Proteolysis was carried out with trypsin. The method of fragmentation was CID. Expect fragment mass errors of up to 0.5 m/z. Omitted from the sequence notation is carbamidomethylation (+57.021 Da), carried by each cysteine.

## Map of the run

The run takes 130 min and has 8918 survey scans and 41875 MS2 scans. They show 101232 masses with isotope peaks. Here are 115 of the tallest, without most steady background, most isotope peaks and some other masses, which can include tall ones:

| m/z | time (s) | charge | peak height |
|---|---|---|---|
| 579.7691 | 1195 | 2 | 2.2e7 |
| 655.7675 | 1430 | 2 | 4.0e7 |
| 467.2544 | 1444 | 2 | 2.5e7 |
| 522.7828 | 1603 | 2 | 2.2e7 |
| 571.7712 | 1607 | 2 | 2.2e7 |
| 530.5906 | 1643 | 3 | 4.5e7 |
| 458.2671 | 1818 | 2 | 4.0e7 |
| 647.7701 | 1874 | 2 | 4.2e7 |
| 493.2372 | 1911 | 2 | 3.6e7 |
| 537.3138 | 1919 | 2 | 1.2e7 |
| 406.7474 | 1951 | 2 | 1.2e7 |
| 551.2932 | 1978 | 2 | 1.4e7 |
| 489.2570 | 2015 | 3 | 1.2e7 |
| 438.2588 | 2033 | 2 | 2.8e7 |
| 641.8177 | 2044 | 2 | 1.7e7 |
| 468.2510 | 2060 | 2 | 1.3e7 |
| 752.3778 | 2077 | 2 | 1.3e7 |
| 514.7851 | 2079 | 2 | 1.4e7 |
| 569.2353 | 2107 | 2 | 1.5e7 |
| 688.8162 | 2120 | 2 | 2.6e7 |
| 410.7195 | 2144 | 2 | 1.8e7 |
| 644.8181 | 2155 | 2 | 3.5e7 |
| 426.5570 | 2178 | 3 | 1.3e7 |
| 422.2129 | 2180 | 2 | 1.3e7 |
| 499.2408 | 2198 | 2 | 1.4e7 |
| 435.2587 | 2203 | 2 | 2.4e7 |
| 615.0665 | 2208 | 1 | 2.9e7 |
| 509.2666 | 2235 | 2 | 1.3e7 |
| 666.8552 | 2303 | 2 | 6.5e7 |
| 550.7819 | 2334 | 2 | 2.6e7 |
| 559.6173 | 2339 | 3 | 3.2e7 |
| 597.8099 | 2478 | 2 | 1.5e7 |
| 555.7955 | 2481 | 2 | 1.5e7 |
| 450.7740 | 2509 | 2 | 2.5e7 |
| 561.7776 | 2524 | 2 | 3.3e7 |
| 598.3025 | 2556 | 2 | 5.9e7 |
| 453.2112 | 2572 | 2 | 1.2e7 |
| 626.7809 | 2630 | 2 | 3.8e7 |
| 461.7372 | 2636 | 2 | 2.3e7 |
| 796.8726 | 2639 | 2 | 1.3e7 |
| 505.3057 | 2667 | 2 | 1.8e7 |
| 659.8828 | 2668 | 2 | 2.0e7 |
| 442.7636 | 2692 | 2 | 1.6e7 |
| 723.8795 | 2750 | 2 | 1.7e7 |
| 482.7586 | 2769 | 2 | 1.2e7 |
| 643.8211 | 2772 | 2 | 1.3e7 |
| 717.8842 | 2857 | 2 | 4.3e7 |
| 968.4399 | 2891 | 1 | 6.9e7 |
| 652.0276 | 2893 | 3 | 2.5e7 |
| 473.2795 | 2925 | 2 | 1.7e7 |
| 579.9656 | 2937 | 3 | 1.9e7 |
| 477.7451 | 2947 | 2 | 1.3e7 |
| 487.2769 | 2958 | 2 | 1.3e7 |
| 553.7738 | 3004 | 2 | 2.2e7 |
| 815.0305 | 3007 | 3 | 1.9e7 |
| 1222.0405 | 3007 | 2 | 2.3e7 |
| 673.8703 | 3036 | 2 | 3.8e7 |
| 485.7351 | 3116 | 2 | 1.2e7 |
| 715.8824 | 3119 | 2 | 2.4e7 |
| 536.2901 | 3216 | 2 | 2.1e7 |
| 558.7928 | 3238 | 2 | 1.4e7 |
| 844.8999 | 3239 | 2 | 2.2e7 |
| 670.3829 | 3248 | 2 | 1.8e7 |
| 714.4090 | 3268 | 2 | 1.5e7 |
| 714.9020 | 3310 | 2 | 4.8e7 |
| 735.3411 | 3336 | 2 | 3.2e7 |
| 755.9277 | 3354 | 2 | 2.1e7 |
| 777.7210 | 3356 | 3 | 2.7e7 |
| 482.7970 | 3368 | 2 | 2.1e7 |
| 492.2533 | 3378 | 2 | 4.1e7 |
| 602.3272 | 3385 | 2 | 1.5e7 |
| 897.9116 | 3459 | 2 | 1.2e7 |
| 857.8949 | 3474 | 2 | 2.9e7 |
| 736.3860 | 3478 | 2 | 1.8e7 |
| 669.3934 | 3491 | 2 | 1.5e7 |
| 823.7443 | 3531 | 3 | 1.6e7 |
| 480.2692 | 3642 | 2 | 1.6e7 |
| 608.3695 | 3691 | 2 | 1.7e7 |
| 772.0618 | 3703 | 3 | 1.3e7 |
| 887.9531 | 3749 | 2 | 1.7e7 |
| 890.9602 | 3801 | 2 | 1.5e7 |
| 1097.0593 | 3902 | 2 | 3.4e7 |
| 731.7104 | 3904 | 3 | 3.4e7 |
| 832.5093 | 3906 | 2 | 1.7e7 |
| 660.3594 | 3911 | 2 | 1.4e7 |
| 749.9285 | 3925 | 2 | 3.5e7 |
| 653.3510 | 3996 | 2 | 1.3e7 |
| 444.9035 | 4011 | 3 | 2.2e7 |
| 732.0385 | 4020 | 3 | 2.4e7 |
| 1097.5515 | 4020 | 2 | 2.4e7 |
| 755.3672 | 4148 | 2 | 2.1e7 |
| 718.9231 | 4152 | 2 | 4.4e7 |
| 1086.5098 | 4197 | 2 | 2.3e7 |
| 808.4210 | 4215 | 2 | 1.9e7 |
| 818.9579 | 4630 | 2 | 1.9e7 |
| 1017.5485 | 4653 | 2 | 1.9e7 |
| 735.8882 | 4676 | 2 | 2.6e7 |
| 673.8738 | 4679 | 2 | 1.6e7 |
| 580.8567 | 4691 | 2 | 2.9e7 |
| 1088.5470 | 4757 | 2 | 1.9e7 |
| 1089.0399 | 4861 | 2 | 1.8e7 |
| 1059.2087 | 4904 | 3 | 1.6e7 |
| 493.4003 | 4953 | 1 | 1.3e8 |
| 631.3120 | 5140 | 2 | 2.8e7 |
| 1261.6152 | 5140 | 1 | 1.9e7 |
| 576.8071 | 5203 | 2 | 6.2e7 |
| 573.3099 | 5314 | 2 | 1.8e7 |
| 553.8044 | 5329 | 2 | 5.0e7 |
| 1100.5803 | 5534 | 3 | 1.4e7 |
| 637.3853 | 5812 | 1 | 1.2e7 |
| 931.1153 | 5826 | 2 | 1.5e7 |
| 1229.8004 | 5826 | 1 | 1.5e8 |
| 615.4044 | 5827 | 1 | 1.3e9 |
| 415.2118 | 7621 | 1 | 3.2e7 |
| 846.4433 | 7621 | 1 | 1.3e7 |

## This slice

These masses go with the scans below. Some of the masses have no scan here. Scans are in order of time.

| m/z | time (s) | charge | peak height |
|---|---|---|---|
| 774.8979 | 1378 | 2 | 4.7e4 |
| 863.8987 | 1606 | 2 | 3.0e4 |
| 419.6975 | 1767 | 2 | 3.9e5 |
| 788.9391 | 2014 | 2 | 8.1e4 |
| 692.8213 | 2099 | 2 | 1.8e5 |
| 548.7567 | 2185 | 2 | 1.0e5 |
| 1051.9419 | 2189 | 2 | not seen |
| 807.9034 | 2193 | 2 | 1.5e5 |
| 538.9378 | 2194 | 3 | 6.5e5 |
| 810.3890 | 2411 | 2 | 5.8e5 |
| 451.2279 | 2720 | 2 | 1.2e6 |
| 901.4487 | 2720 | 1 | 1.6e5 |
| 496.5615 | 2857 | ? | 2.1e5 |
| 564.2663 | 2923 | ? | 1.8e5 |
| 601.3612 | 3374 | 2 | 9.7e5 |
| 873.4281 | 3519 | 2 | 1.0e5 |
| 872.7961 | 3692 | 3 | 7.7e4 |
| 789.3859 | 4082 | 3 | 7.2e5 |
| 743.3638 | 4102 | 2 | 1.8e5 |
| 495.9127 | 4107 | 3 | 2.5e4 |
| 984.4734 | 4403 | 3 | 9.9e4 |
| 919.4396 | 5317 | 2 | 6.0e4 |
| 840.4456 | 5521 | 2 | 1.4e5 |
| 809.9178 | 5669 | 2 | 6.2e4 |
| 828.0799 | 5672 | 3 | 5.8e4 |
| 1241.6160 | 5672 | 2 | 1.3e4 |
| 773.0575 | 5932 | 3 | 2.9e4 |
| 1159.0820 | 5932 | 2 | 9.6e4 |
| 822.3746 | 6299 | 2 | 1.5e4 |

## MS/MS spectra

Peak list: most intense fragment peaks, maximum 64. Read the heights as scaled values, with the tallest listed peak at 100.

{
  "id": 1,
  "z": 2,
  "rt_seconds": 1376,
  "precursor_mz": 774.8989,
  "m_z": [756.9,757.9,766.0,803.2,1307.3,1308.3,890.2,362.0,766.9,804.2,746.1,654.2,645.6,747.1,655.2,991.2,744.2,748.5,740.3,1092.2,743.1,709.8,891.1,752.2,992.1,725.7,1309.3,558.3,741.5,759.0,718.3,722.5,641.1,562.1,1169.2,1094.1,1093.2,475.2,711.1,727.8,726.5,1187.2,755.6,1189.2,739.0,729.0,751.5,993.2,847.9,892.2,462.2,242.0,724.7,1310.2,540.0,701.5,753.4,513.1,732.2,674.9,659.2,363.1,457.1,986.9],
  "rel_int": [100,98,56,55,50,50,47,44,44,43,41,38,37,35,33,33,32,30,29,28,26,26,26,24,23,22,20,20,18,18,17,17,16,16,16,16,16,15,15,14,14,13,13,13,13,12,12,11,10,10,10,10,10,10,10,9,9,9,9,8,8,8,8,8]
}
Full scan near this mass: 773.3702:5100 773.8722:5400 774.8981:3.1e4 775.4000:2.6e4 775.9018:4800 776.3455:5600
Best match: IQSQTTSGPSSISQK, probability 99%
Fragment matches: parent-18(2+) 766.0, y8 803.2, y13 1307.3, y13+i 1308.3, y9 890.2, y3 362.0, y7 or b7 746.1, y13(2+) 654.2, y10 991.2, y11 1092.2, y9+i 891.1, y10+i 992.1, b5 558.3, y14(2+) 718.3, b6-18 641.1, y5 562.1, b12-18 1169.2, y11+i 1093.2, y4 475.2, b12 1187.2, b2 242.0, b5-18 540.0, b6 659.2, y3+i 363.1

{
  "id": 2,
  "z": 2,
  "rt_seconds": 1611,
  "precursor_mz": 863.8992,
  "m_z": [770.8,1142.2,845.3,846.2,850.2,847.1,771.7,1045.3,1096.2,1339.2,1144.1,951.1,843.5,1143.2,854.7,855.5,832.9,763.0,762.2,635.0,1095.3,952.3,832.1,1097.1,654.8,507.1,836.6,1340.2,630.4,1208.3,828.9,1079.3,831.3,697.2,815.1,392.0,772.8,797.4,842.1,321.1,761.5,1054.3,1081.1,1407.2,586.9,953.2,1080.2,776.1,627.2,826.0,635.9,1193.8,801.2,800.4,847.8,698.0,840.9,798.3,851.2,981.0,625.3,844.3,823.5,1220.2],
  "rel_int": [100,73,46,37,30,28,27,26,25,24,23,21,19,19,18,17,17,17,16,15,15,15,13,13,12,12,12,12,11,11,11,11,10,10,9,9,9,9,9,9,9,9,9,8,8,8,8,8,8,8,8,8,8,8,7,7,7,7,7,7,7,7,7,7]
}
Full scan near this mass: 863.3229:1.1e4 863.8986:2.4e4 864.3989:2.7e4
Best match: SVFGQEQTSQQDASSK, probability 99%
Fragment matches: y14(2+) 770.8, y8 850.2, y9 951.1, parent-18(2+) 854.7, y7 763.0, y6 635.0, y9+i 952.3, y8-18 832.1, y5 507.1, y11 1208.3, y10 1079.3, y13(2+) 697.2, y4 392.0, y3 321.1, y10+i 1080.2, b7 776.1, y6+i 635.9, y8+i 851.2, b11 1220.2

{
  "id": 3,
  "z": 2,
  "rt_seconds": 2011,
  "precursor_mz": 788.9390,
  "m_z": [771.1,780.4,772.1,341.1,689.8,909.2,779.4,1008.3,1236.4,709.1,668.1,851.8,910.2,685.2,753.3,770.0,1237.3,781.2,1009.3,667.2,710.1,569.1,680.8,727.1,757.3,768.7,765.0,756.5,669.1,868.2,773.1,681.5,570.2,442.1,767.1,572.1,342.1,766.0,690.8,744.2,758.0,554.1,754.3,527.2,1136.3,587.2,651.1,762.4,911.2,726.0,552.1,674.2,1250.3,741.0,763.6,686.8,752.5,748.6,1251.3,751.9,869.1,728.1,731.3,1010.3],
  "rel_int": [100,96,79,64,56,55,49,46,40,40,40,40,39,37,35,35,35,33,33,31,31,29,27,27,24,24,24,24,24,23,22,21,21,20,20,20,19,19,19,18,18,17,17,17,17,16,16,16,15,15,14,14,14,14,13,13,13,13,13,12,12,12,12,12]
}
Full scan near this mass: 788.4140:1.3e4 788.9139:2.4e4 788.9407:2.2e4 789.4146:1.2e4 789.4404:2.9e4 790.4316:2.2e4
Best match: VVQNQVEAPVATPPK, probability 99%
Fragment matches: y3 341.1, y13(2+) 689.8, y9 909.2, y10 1008.3, b12 1236.4, y7 709.1, b6 668.1, y9+i 910.2, b12+i 1237.3, y10+i 1009.3, b5 569.1, b8 868.2, y4 442.1, y11 1136.3, b6-17 651.1, b5-17 552.1, y12 1250.3, y12+i 1251.3, b8+i 869.1

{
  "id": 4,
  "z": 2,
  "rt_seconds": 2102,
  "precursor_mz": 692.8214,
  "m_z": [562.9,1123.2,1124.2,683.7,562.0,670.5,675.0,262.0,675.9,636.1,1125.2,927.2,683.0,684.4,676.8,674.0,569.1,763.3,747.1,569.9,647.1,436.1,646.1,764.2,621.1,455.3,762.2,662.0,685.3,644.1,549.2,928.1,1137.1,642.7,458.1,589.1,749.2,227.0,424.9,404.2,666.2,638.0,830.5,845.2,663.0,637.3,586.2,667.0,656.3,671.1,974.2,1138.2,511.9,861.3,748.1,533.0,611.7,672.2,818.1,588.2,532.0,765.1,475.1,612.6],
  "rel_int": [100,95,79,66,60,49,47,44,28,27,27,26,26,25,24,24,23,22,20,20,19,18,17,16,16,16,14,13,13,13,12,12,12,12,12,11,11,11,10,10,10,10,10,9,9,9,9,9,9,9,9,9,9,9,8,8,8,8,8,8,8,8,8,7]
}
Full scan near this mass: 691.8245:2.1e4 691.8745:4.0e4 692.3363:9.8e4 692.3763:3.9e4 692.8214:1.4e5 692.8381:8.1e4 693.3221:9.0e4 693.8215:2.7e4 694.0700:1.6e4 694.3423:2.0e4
Best match: TCPVYQSICTR, probability 99%
Fragment matches: parent-18(2+) 683.7, y9(2+) 562.0, b2 262.0, y5 636.1, y7 927.2, y3 436.1, y6 764.2, b5 621.1, y4 549.2, y7+i 928.1, b4 458.1, b6 749.2, b7-18 818.1, y4-17 532.0, y6+i 765.1

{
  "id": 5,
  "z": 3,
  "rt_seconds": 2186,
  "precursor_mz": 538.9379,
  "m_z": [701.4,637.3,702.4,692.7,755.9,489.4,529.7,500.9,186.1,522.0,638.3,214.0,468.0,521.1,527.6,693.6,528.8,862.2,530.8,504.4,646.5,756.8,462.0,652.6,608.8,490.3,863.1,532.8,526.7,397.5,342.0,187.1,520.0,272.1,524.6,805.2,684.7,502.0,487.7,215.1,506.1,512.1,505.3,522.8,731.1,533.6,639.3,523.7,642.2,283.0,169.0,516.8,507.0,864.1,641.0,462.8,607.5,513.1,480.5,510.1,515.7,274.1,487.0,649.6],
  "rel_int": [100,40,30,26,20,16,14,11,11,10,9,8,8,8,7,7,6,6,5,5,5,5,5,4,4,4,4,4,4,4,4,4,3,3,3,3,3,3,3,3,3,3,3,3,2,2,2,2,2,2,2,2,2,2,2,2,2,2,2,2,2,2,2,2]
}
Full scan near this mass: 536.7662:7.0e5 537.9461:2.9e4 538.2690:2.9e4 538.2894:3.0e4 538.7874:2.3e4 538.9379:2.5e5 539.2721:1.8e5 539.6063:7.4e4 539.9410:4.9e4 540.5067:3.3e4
Best match: NVQGSEGLFAVSGHGR, probability 90%
Fragment matches: y14(2+) 701.4, y13(2+) 637.3, b14(2+) or y14-18(2+) 692.7, y10(2+) 500.9, a2 186.1, b2 or y2-18 214.0, y14(3+) 468.0, y12(2+) 608.8

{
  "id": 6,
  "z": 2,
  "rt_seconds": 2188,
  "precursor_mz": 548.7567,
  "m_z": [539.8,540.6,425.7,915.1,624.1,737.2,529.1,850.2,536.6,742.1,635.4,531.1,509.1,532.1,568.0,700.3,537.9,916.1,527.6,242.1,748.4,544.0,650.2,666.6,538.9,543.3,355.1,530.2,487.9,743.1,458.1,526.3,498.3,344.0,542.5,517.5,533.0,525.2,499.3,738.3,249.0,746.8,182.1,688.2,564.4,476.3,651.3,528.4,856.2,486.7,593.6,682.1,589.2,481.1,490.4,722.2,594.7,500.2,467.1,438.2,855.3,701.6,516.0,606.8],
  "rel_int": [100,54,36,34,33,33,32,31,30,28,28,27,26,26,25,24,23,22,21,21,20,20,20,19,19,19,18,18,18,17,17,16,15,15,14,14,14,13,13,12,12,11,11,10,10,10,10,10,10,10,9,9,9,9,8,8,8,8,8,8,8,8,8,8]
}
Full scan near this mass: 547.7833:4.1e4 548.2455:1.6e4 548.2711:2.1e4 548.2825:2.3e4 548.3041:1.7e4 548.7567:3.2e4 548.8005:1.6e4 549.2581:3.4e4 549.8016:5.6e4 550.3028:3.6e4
Best match: FVPGQSNNAY, probability 95%
Fragment matches: parent-18(2+) 539.8, b9 915.1, b5 529.1, y8 850.2, y5 568.0, b9+i 916.1, b3 344.0, y1 182.1, y4 481.1

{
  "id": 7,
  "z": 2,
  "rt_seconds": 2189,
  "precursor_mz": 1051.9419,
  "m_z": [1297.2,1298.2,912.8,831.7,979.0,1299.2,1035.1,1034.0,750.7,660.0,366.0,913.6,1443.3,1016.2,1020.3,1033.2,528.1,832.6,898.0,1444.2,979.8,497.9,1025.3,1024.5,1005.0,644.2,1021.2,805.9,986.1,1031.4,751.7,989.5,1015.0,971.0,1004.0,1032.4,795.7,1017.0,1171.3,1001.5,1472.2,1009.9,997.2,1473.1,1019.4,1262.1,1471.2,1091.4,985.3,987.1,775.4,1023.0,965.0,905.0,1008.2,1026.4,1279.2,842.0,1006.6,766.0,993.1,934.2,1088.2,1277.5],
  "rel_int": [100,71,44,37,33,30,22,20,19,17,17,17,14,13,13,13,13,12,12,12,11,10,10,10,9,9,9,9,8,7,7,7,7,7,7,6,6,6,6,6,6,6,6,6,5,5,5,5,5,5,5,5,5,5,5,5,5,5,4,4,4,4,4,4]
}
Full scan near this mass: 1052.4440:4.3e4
Best match: no peptide assigned

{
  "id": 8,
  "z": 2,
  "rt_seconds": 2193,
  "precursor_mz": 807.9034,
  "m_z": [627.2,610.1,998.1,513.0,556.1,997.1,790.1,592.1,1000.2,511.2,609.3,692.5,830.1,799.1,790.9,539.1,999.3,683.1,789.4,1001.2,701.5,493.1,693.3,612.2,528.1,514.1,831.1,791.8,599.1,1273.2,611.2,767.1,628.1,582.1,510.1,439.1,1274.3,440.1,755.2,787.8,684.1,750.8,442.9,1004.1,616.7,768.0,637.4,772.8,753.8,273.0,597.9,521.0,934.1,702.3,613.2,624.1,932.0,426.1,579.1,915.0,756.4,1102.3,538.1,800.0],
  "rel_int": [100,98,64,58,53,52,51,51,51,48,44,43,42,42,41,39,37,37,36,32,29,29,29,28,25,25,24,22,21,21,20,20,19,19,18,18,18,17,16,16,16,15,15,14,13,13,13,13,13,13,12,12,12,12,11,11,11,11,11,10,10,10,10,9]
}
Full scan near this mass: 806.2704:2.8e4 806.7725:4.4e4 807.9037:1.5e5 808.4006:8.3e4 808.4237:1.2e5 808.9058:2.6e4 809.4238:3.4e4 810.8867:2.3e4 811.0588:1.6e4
Best match: NVQGSEGLFAVSGHGR, probability 99%
Fragment matches: y5 513.0, y10 1000.2, y8 830.1, y7 683.1, y10+i 1001.2, y14(2+) 701.5, y6 612.2, y5+i 514.1, y8+i 831.1, y13 1273.2, b8-18 767.1, y13+i 1274.3, y7+i 684.1, y15(2+) 750.8, b8-18+i 768.0, y13(2+) 637.4, b6-17 597.9, y6+i 613.2, y4 426.1, b11 1102.3

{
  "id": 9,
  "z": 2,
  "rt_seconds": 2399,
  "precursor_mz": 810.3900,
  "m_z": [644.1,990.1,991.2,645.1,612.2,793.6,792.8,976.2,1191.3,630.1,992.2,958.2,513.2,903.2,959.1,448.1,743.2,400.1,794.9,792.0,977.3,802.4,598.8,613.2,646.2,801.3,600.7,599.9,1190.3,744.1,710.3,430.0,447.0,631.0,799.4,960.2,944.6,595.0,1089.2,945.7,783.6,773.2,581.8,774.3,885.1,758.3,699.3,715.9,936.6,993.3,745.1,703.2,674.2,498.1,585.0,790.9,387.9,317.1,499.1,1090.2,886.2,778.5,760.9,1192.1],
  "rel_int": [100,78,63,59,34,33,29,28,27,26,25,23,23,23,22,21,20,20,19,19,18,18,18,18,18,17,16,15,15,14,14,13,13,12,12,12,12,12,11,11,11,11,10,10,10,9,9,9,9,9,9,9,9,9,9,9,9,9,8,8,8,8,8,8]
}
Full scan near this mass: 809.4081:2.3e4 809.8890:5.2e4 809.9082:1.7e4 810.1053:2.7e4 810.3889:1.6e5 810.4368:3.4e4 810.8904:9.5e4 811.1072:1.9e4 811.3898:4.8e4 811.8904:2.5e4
Best match: NSDITVSCVPVGESR, probability 99%
Fragment matches: y6 644.1, y9 990.1, b6-18 612.2, b9 976.2, b6 630.1, b9-18 958.2, b5-18 513.2, y8 903.2, y4 448.1, y7 743.2, b9+i 977.3, parent-18(2+) 801.3, y11 1190.3, b4 430.0, b6+i 631.0, y10 1089.2, b3 317.1, y10+i 1090.2

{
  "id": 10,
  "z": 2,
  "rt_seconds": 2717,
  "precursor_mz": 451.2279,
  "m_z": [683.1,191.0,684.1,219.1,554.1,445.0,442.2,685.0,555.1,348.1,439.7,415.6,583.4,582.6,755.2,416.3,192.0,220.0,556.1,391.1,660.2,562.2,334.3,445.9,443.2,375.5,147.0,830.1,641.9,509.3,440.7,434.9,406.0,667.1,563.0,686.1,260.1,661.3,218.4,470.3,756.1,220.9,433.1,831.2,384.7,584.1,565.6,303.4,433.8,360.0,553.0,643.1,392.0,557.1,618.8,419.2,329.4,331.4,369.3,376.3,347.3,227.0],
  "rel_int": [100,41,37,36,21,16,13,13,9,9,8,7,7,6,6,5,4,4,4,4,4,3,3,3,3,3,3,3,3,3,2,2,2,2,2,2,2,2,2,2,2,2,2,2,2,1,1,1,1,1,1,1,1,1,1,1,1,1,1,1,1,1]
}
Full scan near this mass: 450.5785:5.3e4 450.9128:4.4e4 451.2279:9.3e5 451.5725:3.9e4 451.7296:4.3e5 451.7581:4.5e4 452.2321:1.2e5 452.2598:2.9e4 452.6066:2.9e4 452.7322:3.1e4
Best match: AFEYMLK, probability 99%
Fragment matches: y5 683.1, a2 191.0, y5+i 684.1, b2 219.1, y4 554.1, parent-18(2+) 442.2, y4+i 555.1, b3 348.1, y6(2+) 415.6, b6 755.2, y3 391.1, y1 147.0, b5 641.9, b6+i 756.1, b5+i 643.1, y3+i 392.0

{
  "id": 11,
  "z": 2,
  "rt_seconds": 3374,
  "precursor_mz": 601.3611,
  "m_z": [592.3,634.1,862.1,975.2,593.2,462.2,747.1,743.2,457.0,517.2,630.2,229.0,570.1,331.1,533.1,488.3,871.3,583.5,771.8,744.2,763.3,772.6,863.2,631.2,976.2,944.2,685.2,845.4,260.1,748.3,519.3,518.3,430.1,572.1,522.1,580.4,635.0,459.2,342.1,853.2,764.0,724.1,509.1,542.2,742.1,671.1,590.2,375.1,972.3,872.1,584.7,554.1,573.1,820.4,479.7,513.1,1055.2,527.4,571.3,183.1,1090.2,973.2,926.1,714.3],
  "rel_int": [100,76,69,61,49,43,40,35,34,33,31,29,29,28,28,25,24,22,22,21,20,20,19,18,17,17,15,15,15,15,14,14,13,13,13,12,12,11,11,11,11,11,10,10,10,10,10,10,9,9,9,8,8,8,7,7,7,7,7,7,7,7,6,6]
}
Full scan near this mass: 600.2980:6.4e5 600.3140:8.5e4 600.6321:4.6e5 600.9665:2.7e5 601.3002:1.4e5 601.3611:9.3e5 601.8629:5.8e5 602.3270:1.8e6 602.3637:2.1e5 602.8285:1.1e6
Best match: ASATQIISVALK, probability 99%
Fragment matches: parent-18(2+) 592.3, y7 743.2, y5 517.2, y6 630.2, y3 or b4 331.1, b9 or y8 871.3, y7+i 744.2, b7 685.2, y2 260.1, y5+i 518.3, y4 430.1, b6 572.1, y10(2+) 522.1, b5 459.2, y9 972.3, b6-18 554.1, y10-18(2+) 513.1, b11 1055.2, y9+i 973.2

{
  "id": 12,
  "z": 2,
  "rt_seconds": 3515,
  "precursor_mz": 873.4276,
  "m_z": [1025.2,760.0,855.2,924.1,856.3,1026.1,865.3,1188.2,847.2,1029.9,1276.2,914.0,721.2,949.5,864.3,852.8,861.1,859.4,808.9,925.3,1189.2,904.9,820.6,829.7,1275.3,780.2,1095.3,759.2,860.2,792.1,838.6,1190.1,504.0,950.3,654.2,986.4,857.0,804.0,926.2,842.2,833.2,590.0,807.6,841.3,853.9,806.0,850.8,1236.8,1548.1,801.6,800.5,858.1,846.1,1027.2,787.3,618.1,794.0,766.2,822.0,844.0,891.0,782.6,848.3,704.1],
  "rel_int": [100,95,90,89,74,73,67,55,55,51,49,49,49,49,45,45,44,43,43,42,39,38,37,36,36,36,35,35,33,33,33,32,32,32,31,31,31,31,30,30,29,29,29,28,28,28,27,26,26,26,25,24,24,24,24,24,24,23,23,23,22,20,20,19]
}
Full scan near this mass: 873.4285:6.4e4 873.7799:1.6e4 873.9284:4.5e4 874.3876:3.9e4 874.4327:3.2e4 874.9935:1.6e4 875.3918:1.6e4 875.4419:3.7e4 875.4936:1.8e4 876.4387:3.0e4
Best match: VEELSYTGSYLDIEK, probability 99%
Fragment matches: y9 1025.2, y8 924.1, y9+i 1026.1, y10 1188.2, b6 721.2, parent-18(2+) 864.3, y8+i 925.3, y10+i 1189.2, y11 1275.3, y6 780.2, y13(2+) 759.2, y4 504.0, b7 822.0

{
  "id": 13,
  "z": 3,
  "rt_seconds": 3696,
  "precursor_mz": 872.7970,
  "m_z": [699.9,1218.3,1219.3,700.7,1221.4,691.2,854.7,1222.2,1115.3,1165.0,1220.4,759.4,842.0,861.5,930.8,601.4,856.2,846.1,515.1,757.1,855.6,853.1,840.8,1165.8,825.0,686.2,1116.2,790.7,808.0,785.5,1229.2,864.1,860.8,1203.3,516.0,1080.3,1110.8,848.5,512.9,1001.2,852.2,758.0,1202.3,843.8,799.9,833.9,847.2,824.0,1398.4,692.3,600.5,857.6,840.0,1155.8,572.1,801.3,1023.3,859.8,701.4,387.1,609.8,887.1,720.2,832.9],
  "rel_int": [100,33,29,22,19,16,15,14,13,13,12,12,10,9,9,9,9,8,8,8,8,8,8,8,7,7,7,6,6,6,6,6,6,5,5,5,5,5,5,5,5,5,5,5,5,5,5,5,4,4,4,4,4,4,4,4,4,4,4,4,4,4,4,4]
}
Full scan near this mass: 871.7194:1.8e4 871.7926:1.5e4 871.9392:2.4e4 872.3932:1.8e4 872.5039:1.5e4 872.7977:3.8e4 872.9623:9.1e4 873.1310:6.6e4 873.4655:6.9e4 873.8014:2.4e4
Best match: LALVGNLVHDSVPVSNDEANNAVIR, probability 99%
Fragment matches: y13(2+) 699.9, b12 1218.3, b12+i 1219.3, b24(2+) 1221.4, y13-17(2+) or y13-18(2+) 691.2, y10 1115.3, b23(2+) 1165.0, b18(2+) 930.8, y11(2+) or b12-17(2+) 601.4, y7 757.1, y6 686.2, y10+i 1116.2, y9 1001.2, y7+i 758.0, y11 1202.3, y13 1398.4, y5 572.1, y3 387.1, b12(2+) 609.8

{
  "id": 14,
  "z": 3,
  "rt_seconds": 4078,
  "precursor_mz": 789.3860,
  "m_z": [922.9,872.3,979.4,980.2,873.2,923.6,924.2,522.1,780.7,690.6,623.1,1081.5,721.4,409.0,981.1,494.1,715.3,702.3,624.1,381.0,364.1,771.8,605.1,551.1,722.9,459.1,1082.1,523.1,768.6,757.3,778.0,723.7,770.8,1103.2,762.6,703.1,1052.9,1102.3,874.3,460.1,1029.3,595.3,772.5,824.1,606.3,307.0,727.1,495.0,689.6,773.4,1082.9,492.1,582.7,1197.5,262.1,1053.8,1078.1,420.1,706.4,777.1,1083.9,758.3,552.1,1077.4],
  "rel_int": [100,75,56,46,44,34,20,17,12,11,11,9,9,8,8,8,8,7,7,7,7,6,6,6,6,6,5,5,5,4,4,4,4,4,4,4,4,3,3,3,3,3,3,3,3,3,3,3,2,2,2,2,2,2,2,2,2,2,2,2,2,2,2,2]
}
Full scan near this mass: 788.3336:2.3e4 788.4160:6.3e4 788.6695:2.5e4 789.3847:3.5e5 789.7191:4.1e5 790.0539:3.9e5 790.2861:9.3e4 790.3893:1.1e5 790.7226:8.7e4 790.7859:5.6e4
Best match: GFGFITPSDGGEDLFVHQSSIR, probability 90%
Fragment matches: y17(2+) 922.9, y16(2+) 872.3, b10 or y18(2+) 979.4, b5 522.1, y14(2+) 780.7, b6 623.1, y20(2+) 1081.5, y20(3+) 721.4, b4 409.0, a5 494.1, b6-18 605.1, y13(2+) 722.9, b5+i 523.1, y19(2+) 1052.9, b6-18+i 606.3, b3 262.1

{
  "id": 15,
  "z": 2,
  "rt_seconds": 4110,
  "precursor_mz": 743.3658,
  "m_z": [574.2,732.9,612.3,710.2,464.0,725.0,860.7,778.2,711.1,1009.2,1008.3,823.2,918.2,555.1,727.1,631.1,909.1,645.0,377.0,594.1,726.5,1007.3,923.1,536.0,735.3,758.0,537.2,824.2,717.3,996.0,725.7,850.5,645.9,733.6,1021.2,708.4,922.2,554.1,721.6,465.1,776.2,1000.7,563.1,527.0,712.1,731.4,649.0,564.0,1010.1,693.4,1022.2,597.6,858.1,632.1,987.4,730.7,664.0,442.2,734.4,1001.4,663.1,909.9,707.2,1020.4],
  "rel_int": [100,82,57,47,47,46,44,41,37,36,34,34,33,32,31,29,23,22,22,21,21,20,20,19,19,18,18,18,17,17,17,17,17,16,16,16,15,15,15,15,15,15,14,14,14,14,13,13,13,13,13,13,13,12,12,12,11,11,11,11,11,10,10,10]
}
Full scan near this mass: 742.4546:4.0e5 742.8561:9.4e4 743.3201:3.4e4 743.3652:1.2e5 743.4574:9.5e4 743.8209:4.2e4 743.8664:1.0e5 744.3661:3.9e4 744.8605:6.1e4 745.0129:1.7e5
Best match: ESAFEVIFVSSDR, probability 95%
Fragment matches: y6 710.2, y4 464.0, y7 823.2, y3 377.0, a5 536.0, y7+i 824.2, y8 922.2, y4+i 465.1, b7 776.2, y5 563.1, b6 663.1

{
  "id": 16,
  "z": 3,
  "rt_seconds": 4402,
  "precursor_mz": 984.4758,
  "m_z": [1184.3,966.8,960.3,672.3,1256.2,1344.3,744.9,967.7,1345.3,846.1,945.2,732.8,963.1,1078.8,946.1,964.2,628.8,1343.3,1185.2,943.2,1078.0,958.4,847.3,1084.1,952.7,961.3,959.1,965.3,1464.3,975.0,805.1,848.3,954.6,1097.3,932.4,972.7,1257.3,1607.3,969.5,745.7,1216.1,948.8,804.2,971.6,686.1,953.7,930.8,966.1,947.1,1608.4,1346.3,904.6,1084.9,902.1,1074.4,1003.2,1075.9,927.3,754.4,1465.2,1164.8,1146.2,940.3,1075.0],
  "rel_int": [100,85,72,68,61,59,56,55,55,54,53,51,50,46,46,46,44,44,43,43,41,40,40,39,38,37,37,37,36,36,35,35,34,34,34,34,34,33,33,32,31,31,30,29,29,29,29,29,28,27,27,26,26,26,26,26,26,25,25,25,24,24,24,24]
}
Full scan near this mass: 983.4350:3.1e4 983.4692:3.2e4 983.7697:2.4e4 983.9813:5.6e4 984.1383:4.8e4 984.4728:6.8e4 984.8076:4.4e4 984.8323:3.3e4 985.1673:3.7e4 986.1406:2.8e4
Best match: QATLETLGYLCEEVSPDVVDQDQVNK at M+1, probability 60%; else other, probability 40%
Fragment matches: y11 1256.2, y7 846.1, y8 945.2, y12 1343.3, y19(2+) 1097.3, y11+i 1257.3, b14(2+) 804.2, y16(2+) 930.8, b18(2+) 1003.2, y8-18 927.3, b13(2+) 754.4

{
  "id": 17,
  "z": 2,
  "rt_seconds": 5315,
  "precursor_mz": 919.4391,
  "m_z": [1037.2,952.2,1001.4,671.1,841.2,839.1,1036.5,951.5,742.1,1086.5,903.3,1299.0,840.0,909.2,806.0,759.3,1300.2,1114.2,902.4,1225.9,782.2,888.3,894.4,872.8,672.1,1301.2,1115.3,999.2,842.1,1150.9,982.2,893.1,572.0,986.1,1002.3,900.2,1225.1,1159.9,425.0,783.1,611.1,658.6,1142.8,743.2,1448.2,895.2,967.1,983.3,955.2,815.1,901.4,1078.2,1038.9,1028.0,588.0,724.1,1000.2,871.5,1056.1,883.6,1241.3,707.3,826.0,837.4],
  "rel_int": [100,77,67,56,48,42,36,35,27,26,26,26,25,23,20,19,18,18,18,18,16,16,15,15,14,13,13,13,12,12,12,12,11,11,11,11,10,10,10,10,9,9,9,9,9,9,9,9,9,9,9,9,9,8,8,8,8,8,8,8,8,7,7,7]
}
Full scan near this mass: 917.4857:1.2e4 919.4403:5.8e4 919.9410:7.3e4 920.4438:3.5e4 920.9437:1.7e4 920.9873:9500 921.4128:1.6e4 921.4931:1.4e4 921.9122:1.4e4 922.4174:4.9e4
Best match: LNYFWFQGPDTFFR, probability 90%
Fragment matches: y7 839.1, y7+i 840.0, y9 1114.2, y6 782.2, y9+i 1115.3, b7 999.2, b7-17 982.2, y6+i 783.1, y8 967.1, b7-17+i 983.3, b5 724.1, b7+i 1000.2, b8 1056.1, b5-17 707.3

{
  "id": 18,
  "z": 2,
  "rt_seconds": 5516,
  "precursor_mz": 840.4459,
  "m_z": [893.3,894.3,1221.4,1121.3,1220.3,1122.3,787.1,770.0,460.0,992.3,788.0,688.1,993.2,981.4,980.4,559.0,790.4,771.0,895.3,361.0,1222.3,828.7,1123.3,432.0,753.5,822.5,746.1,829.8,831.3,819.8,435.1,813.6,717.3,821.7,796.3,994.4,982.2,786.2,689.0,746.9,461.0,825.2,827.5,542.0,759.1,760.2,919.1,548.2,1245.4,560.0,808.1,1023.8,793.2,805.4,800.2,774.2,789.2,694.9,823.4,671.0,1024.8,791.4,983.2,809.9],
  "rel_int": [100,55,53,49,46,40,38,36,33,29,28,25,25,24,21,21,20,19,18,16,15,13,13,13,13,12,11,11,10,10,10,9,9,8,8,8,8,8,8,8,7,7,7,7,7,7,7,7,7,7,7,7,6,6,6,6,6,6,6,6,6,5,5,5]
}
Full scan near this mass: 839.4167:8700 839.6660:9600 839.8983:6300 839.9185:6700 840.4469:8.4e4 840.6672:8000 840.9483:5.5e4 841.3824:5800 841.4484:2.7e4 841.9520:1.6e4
Best match: DMNVVEVPTFLFLR, probability 99%
Fragment matches: y7 893.3, y7+i 894.3, y9 1121.3, y10 1220.3, y9+i 1122.3, b7 787.1, b4 460.0, y8 992.3, b6 688.1, b5 559.0, b3 361.0, a4 432.0, parent-18(2+) 831.3, y3 435.1, y12(2+) 717.3, y6 796.3, b6+i 689.0, b4+i 461.0, b5-17 542.0, a7 759.1, y4 548.2, b11 1245.4, b5+i 560.0, b6-17 671.0

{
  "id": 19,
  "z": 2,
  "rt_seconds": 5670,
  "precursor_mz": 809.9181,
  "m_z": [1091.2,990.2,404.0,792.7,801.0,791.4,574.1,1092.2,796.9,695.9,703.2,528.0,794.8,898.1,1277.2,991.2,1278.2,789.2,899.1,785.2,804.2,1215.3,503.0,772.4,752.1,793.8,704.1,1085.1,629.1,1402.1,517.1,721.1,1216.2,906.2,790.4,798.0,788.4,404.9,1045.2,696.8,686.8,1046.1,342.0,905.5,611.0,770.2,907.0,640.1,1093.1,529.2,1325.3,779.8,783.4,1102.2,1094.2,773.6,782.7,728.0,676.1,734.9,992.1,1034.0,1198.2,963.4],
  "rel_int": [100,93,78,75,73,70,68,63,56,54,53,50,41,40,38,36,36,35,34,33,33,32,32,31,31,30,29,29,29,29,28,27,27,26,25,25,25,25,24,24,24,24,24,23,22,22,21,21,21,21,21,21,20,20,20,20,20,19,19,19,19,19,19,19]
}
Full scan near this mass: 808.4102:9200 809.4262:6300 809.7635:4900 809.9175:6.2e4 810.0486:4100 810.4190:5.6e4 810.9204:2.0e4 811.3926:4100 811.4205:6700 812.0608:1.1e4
Best match: LDIWTWTEGLWAK, probability 99%
Fragment matches: y9 1091.2, y8 990.2, y3 404.0, parent-18(2+) 801.0, y5 574.1, y9+i 1092.2, y11(2+) 695.9, y6 703.2, b4 528.0, y10 1277.2, y8+i 991.2, y10+i 1278.2, y7 804.2, b10 1215.3, y6+i 704.1, b5 629.1, y4 517.1, b10+i 1216.2, y3+i 404.9, b8 1045.2, b3 342.0, b4+i 529.2, b9 1102.2

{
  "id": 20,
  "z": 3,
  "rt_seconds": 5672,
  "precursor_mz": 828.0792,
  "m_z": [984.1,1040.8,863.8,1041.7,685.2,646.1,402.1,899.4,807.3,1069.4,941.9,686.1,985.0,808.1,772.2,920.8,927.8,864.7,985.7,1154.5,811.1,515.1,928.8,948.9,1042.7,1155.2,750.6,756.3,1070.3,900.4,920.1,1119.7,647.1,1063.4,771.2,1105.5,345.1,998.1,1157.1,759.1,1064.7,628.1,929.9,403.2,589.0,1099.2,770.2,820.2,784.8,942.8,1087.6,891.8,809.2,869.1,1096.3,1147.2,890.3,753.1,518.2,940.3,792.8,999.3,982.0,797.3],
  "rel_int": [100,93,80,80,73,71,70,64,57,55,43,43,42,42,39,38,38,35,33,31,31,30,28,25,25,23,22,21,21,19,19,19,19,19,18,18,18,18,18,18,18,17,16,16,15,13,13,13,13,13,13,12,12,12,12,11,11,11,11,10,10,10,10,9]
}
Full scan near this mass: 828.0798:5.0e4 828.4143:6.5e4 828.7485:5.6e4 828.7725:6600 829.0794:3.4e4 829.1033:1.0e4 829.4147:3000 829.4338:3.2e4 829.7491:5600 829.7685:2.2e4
Best match: FCMFNDDVQGTAGVALAGLLGAVR, probability 90%
Fragment matches: b19(2+) 984.1, b20(2+) 1040.8, b16(2+) 863.8, y7 685.2, y4 402.1, b17(2+) 899.4, b15(2+) 807.3, b21(2+) 1069.4, y7+i 686.1, b14(2+) 772.2, b18(2+) 927.8, b23(2+) 1154.5, y5 515.1, y20(2+) 948.9, y8 756.3, y3 345.1, b9 1157.1, y6 628.1, y4+i 403.2, y19(2+) 891.8, b17-18(2+) 890.3

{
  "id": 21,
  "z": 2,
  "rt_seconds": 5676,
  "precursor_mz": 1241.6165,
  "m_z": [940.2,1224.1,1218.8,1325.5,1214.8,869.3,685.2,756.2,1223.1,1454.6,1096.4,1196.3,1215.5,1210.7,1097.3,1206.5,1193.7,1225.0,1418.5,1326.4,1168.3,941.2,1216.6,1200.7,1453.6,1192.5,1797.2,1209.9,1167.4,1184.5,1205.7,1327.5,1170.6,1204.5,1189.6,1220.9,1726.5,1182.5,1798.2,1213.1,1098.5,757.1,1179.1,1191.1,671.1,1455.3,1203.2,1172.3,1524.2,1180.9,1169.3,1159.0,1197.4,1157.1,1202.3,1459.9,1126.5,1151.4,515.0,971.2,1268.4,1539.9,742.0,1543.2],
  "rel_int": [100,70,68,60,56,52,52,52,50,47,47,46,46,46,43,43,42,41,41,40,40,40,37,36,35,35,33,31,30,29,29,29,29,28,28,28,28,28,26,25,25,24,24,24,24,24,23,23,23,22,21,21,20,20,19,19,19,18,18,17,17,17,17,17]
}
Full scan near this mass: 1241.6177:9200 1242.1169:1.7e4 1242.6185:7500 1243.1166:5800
Same neutral mass as scan 20, in a different charge state and at about the same time. Shared peaks include that scan's b9, y5, y7 and y8.
Best match: FCMFNDDVQGTAGVALAGLLGAVR, probability 90%
Fragment matches: y10 940.2, y15 1325.5, y9 869.3, y7 685.2, y8 756.2, y12 1096.4, b10-18 1196.3, y15+i 1326.4, y23(2+) 1168.3, y10+i 941.2, y16 1453.6, y13 1167.4, b16 1726.5, y8+i 757.1, y23-18(2+) 1159.0, b10-18+i 1197.4, b9 1157.1, y5 515.0, y14 1268.4

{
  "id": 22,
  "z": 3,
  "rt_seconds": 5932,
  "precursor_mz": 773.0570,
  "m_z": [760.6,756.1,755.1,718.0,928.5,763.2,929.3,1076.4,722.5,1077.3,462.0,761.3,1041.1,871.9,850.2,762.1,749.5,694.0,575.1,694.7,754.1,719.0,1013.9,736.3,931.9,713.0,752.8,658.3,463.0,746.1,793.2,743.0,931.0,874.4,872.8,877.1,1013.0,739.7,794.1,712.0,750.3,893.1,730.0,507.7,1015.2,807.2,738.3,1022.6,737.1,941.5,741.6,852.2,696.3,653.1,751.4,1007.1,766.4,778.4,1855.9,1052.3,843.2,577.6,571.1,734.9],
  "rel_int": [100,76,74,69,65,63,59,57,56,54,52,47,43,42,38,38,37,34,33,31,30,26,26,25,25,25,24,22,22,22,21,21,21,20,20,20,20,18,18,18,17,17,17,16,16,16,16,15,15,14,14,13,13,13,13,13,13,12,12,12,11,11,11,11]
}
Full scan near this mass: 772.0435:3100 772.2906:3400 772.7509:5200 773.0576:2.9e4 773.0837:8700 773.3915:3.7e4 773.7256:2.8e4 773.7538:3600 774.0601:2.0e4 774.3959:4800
Best match: FQGGSPYIYPLYGLGELPQAF, probability 90%
Fragment matches: b17(2+) 928.5, b20(2+) 1076.4, b13(2+) 722.5, y4 462.0, y7 761.3, b19(2+) 1041.1, b16(2+) 871.9, b8 850.2, b12(2+) 694.0, y5 575.1, y4+i 463.0, y8 874.4, b15(2+) 807.2, b17 1855.9

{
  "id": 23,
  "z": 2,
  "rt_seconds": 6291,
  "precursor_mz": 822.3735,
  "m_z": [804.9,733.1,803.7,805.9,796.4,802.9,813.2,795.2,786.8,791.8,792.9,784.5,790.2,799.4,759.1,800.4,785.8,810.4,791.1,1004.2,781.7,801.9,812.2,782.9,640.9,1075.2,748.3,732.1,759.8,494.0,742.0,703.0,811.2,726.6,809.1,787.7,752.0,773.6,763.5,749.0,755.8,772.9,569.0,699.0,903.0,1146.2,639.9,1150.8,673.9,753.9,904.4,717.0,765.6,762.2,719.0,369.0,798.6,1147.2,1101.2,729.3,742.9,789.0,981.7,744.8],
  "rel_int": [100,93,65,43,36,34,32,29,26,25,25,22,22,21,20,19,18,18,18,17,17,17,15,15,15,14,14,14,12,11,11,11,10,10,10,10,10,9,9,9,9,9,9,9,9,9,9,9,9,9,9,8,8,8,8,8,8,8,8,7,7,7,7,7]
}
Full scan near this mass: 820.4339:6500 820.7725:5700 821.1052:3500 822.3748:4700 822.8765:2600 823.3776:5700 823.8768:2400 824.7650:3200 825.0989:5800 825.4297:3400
Best match: (-17.03)-QWAEAATDFFEAFK, probability 90%
Fragment matches: parent-18(2+) 813.2, b5 569.0, y12(2+) 673.9, b3 369.0

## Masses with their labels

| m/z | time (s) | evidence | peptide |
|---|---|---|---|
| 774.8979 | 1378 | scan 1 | IQSQTTSGPSSISQK |
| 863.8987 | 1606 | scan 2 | SVFGQEQTSQQDASSK |
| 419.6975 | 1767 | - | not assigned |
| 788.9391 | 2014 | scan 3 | VVQNQVEAPVATPPK |
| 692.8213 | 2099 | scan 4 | TCPVYQSICTR |
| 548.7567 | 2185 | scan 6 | FVPGQSNNAY |
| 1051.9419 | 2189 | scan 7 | not assigned |
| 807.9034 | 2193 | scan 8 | NVQGSEGLFAVSGHGR |
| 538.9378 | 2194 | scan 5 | NVQGSEGLFAVSGHGR |
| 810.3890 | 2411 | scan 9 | NSDITVSCVPVGESR |
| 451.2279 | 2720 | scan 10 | AFEYMLK |
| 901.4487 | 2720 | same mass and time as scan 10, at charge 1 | AFEYMLK |
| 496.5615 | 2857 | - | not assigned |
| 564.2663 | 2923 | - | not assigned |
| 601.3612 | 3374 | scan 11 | ASATQIISVALK |
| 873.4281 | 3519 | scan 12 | VEELSYTGSYLDIEK |
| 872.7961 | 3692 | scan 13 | LALVGNLVHDSVPVSNDEANNAVIR |
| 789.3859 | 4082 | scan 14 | GFGFITPSDGGEDLFVHQSSIR |
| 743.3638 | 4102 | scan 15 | ESAFEVIFVSSDR |
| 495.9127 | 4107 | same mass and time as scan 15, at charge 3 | ESAFEVIFVSSDR |
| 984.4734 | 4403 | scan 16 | QATLETLGYLCEEVSPDVVDQDQVNK at M+1 (uncertain) |
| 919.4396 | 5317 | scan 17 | LNYFWFQGPDTFFR |
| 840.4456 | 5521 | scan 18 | DMNVVEVPTFLFLR |
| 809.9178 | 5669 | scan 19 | LDIWTWTEGLWAK |
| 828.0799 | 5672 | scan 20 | FCMFNDDVQGTAGVALAGLLGAVR |
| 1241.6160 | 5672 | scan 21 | FCMFNDDVQGTAGVALAGLLGAVR |
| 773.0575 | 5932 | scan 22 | FQGGSPYIYPLYGLGELPQAF |
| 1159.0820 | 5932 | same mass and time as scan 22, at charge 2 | FQGGSPYIYPLYGLGELPQAF |
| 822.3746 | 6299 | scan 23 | (-17.03)-QWAEAATDFFEAFK |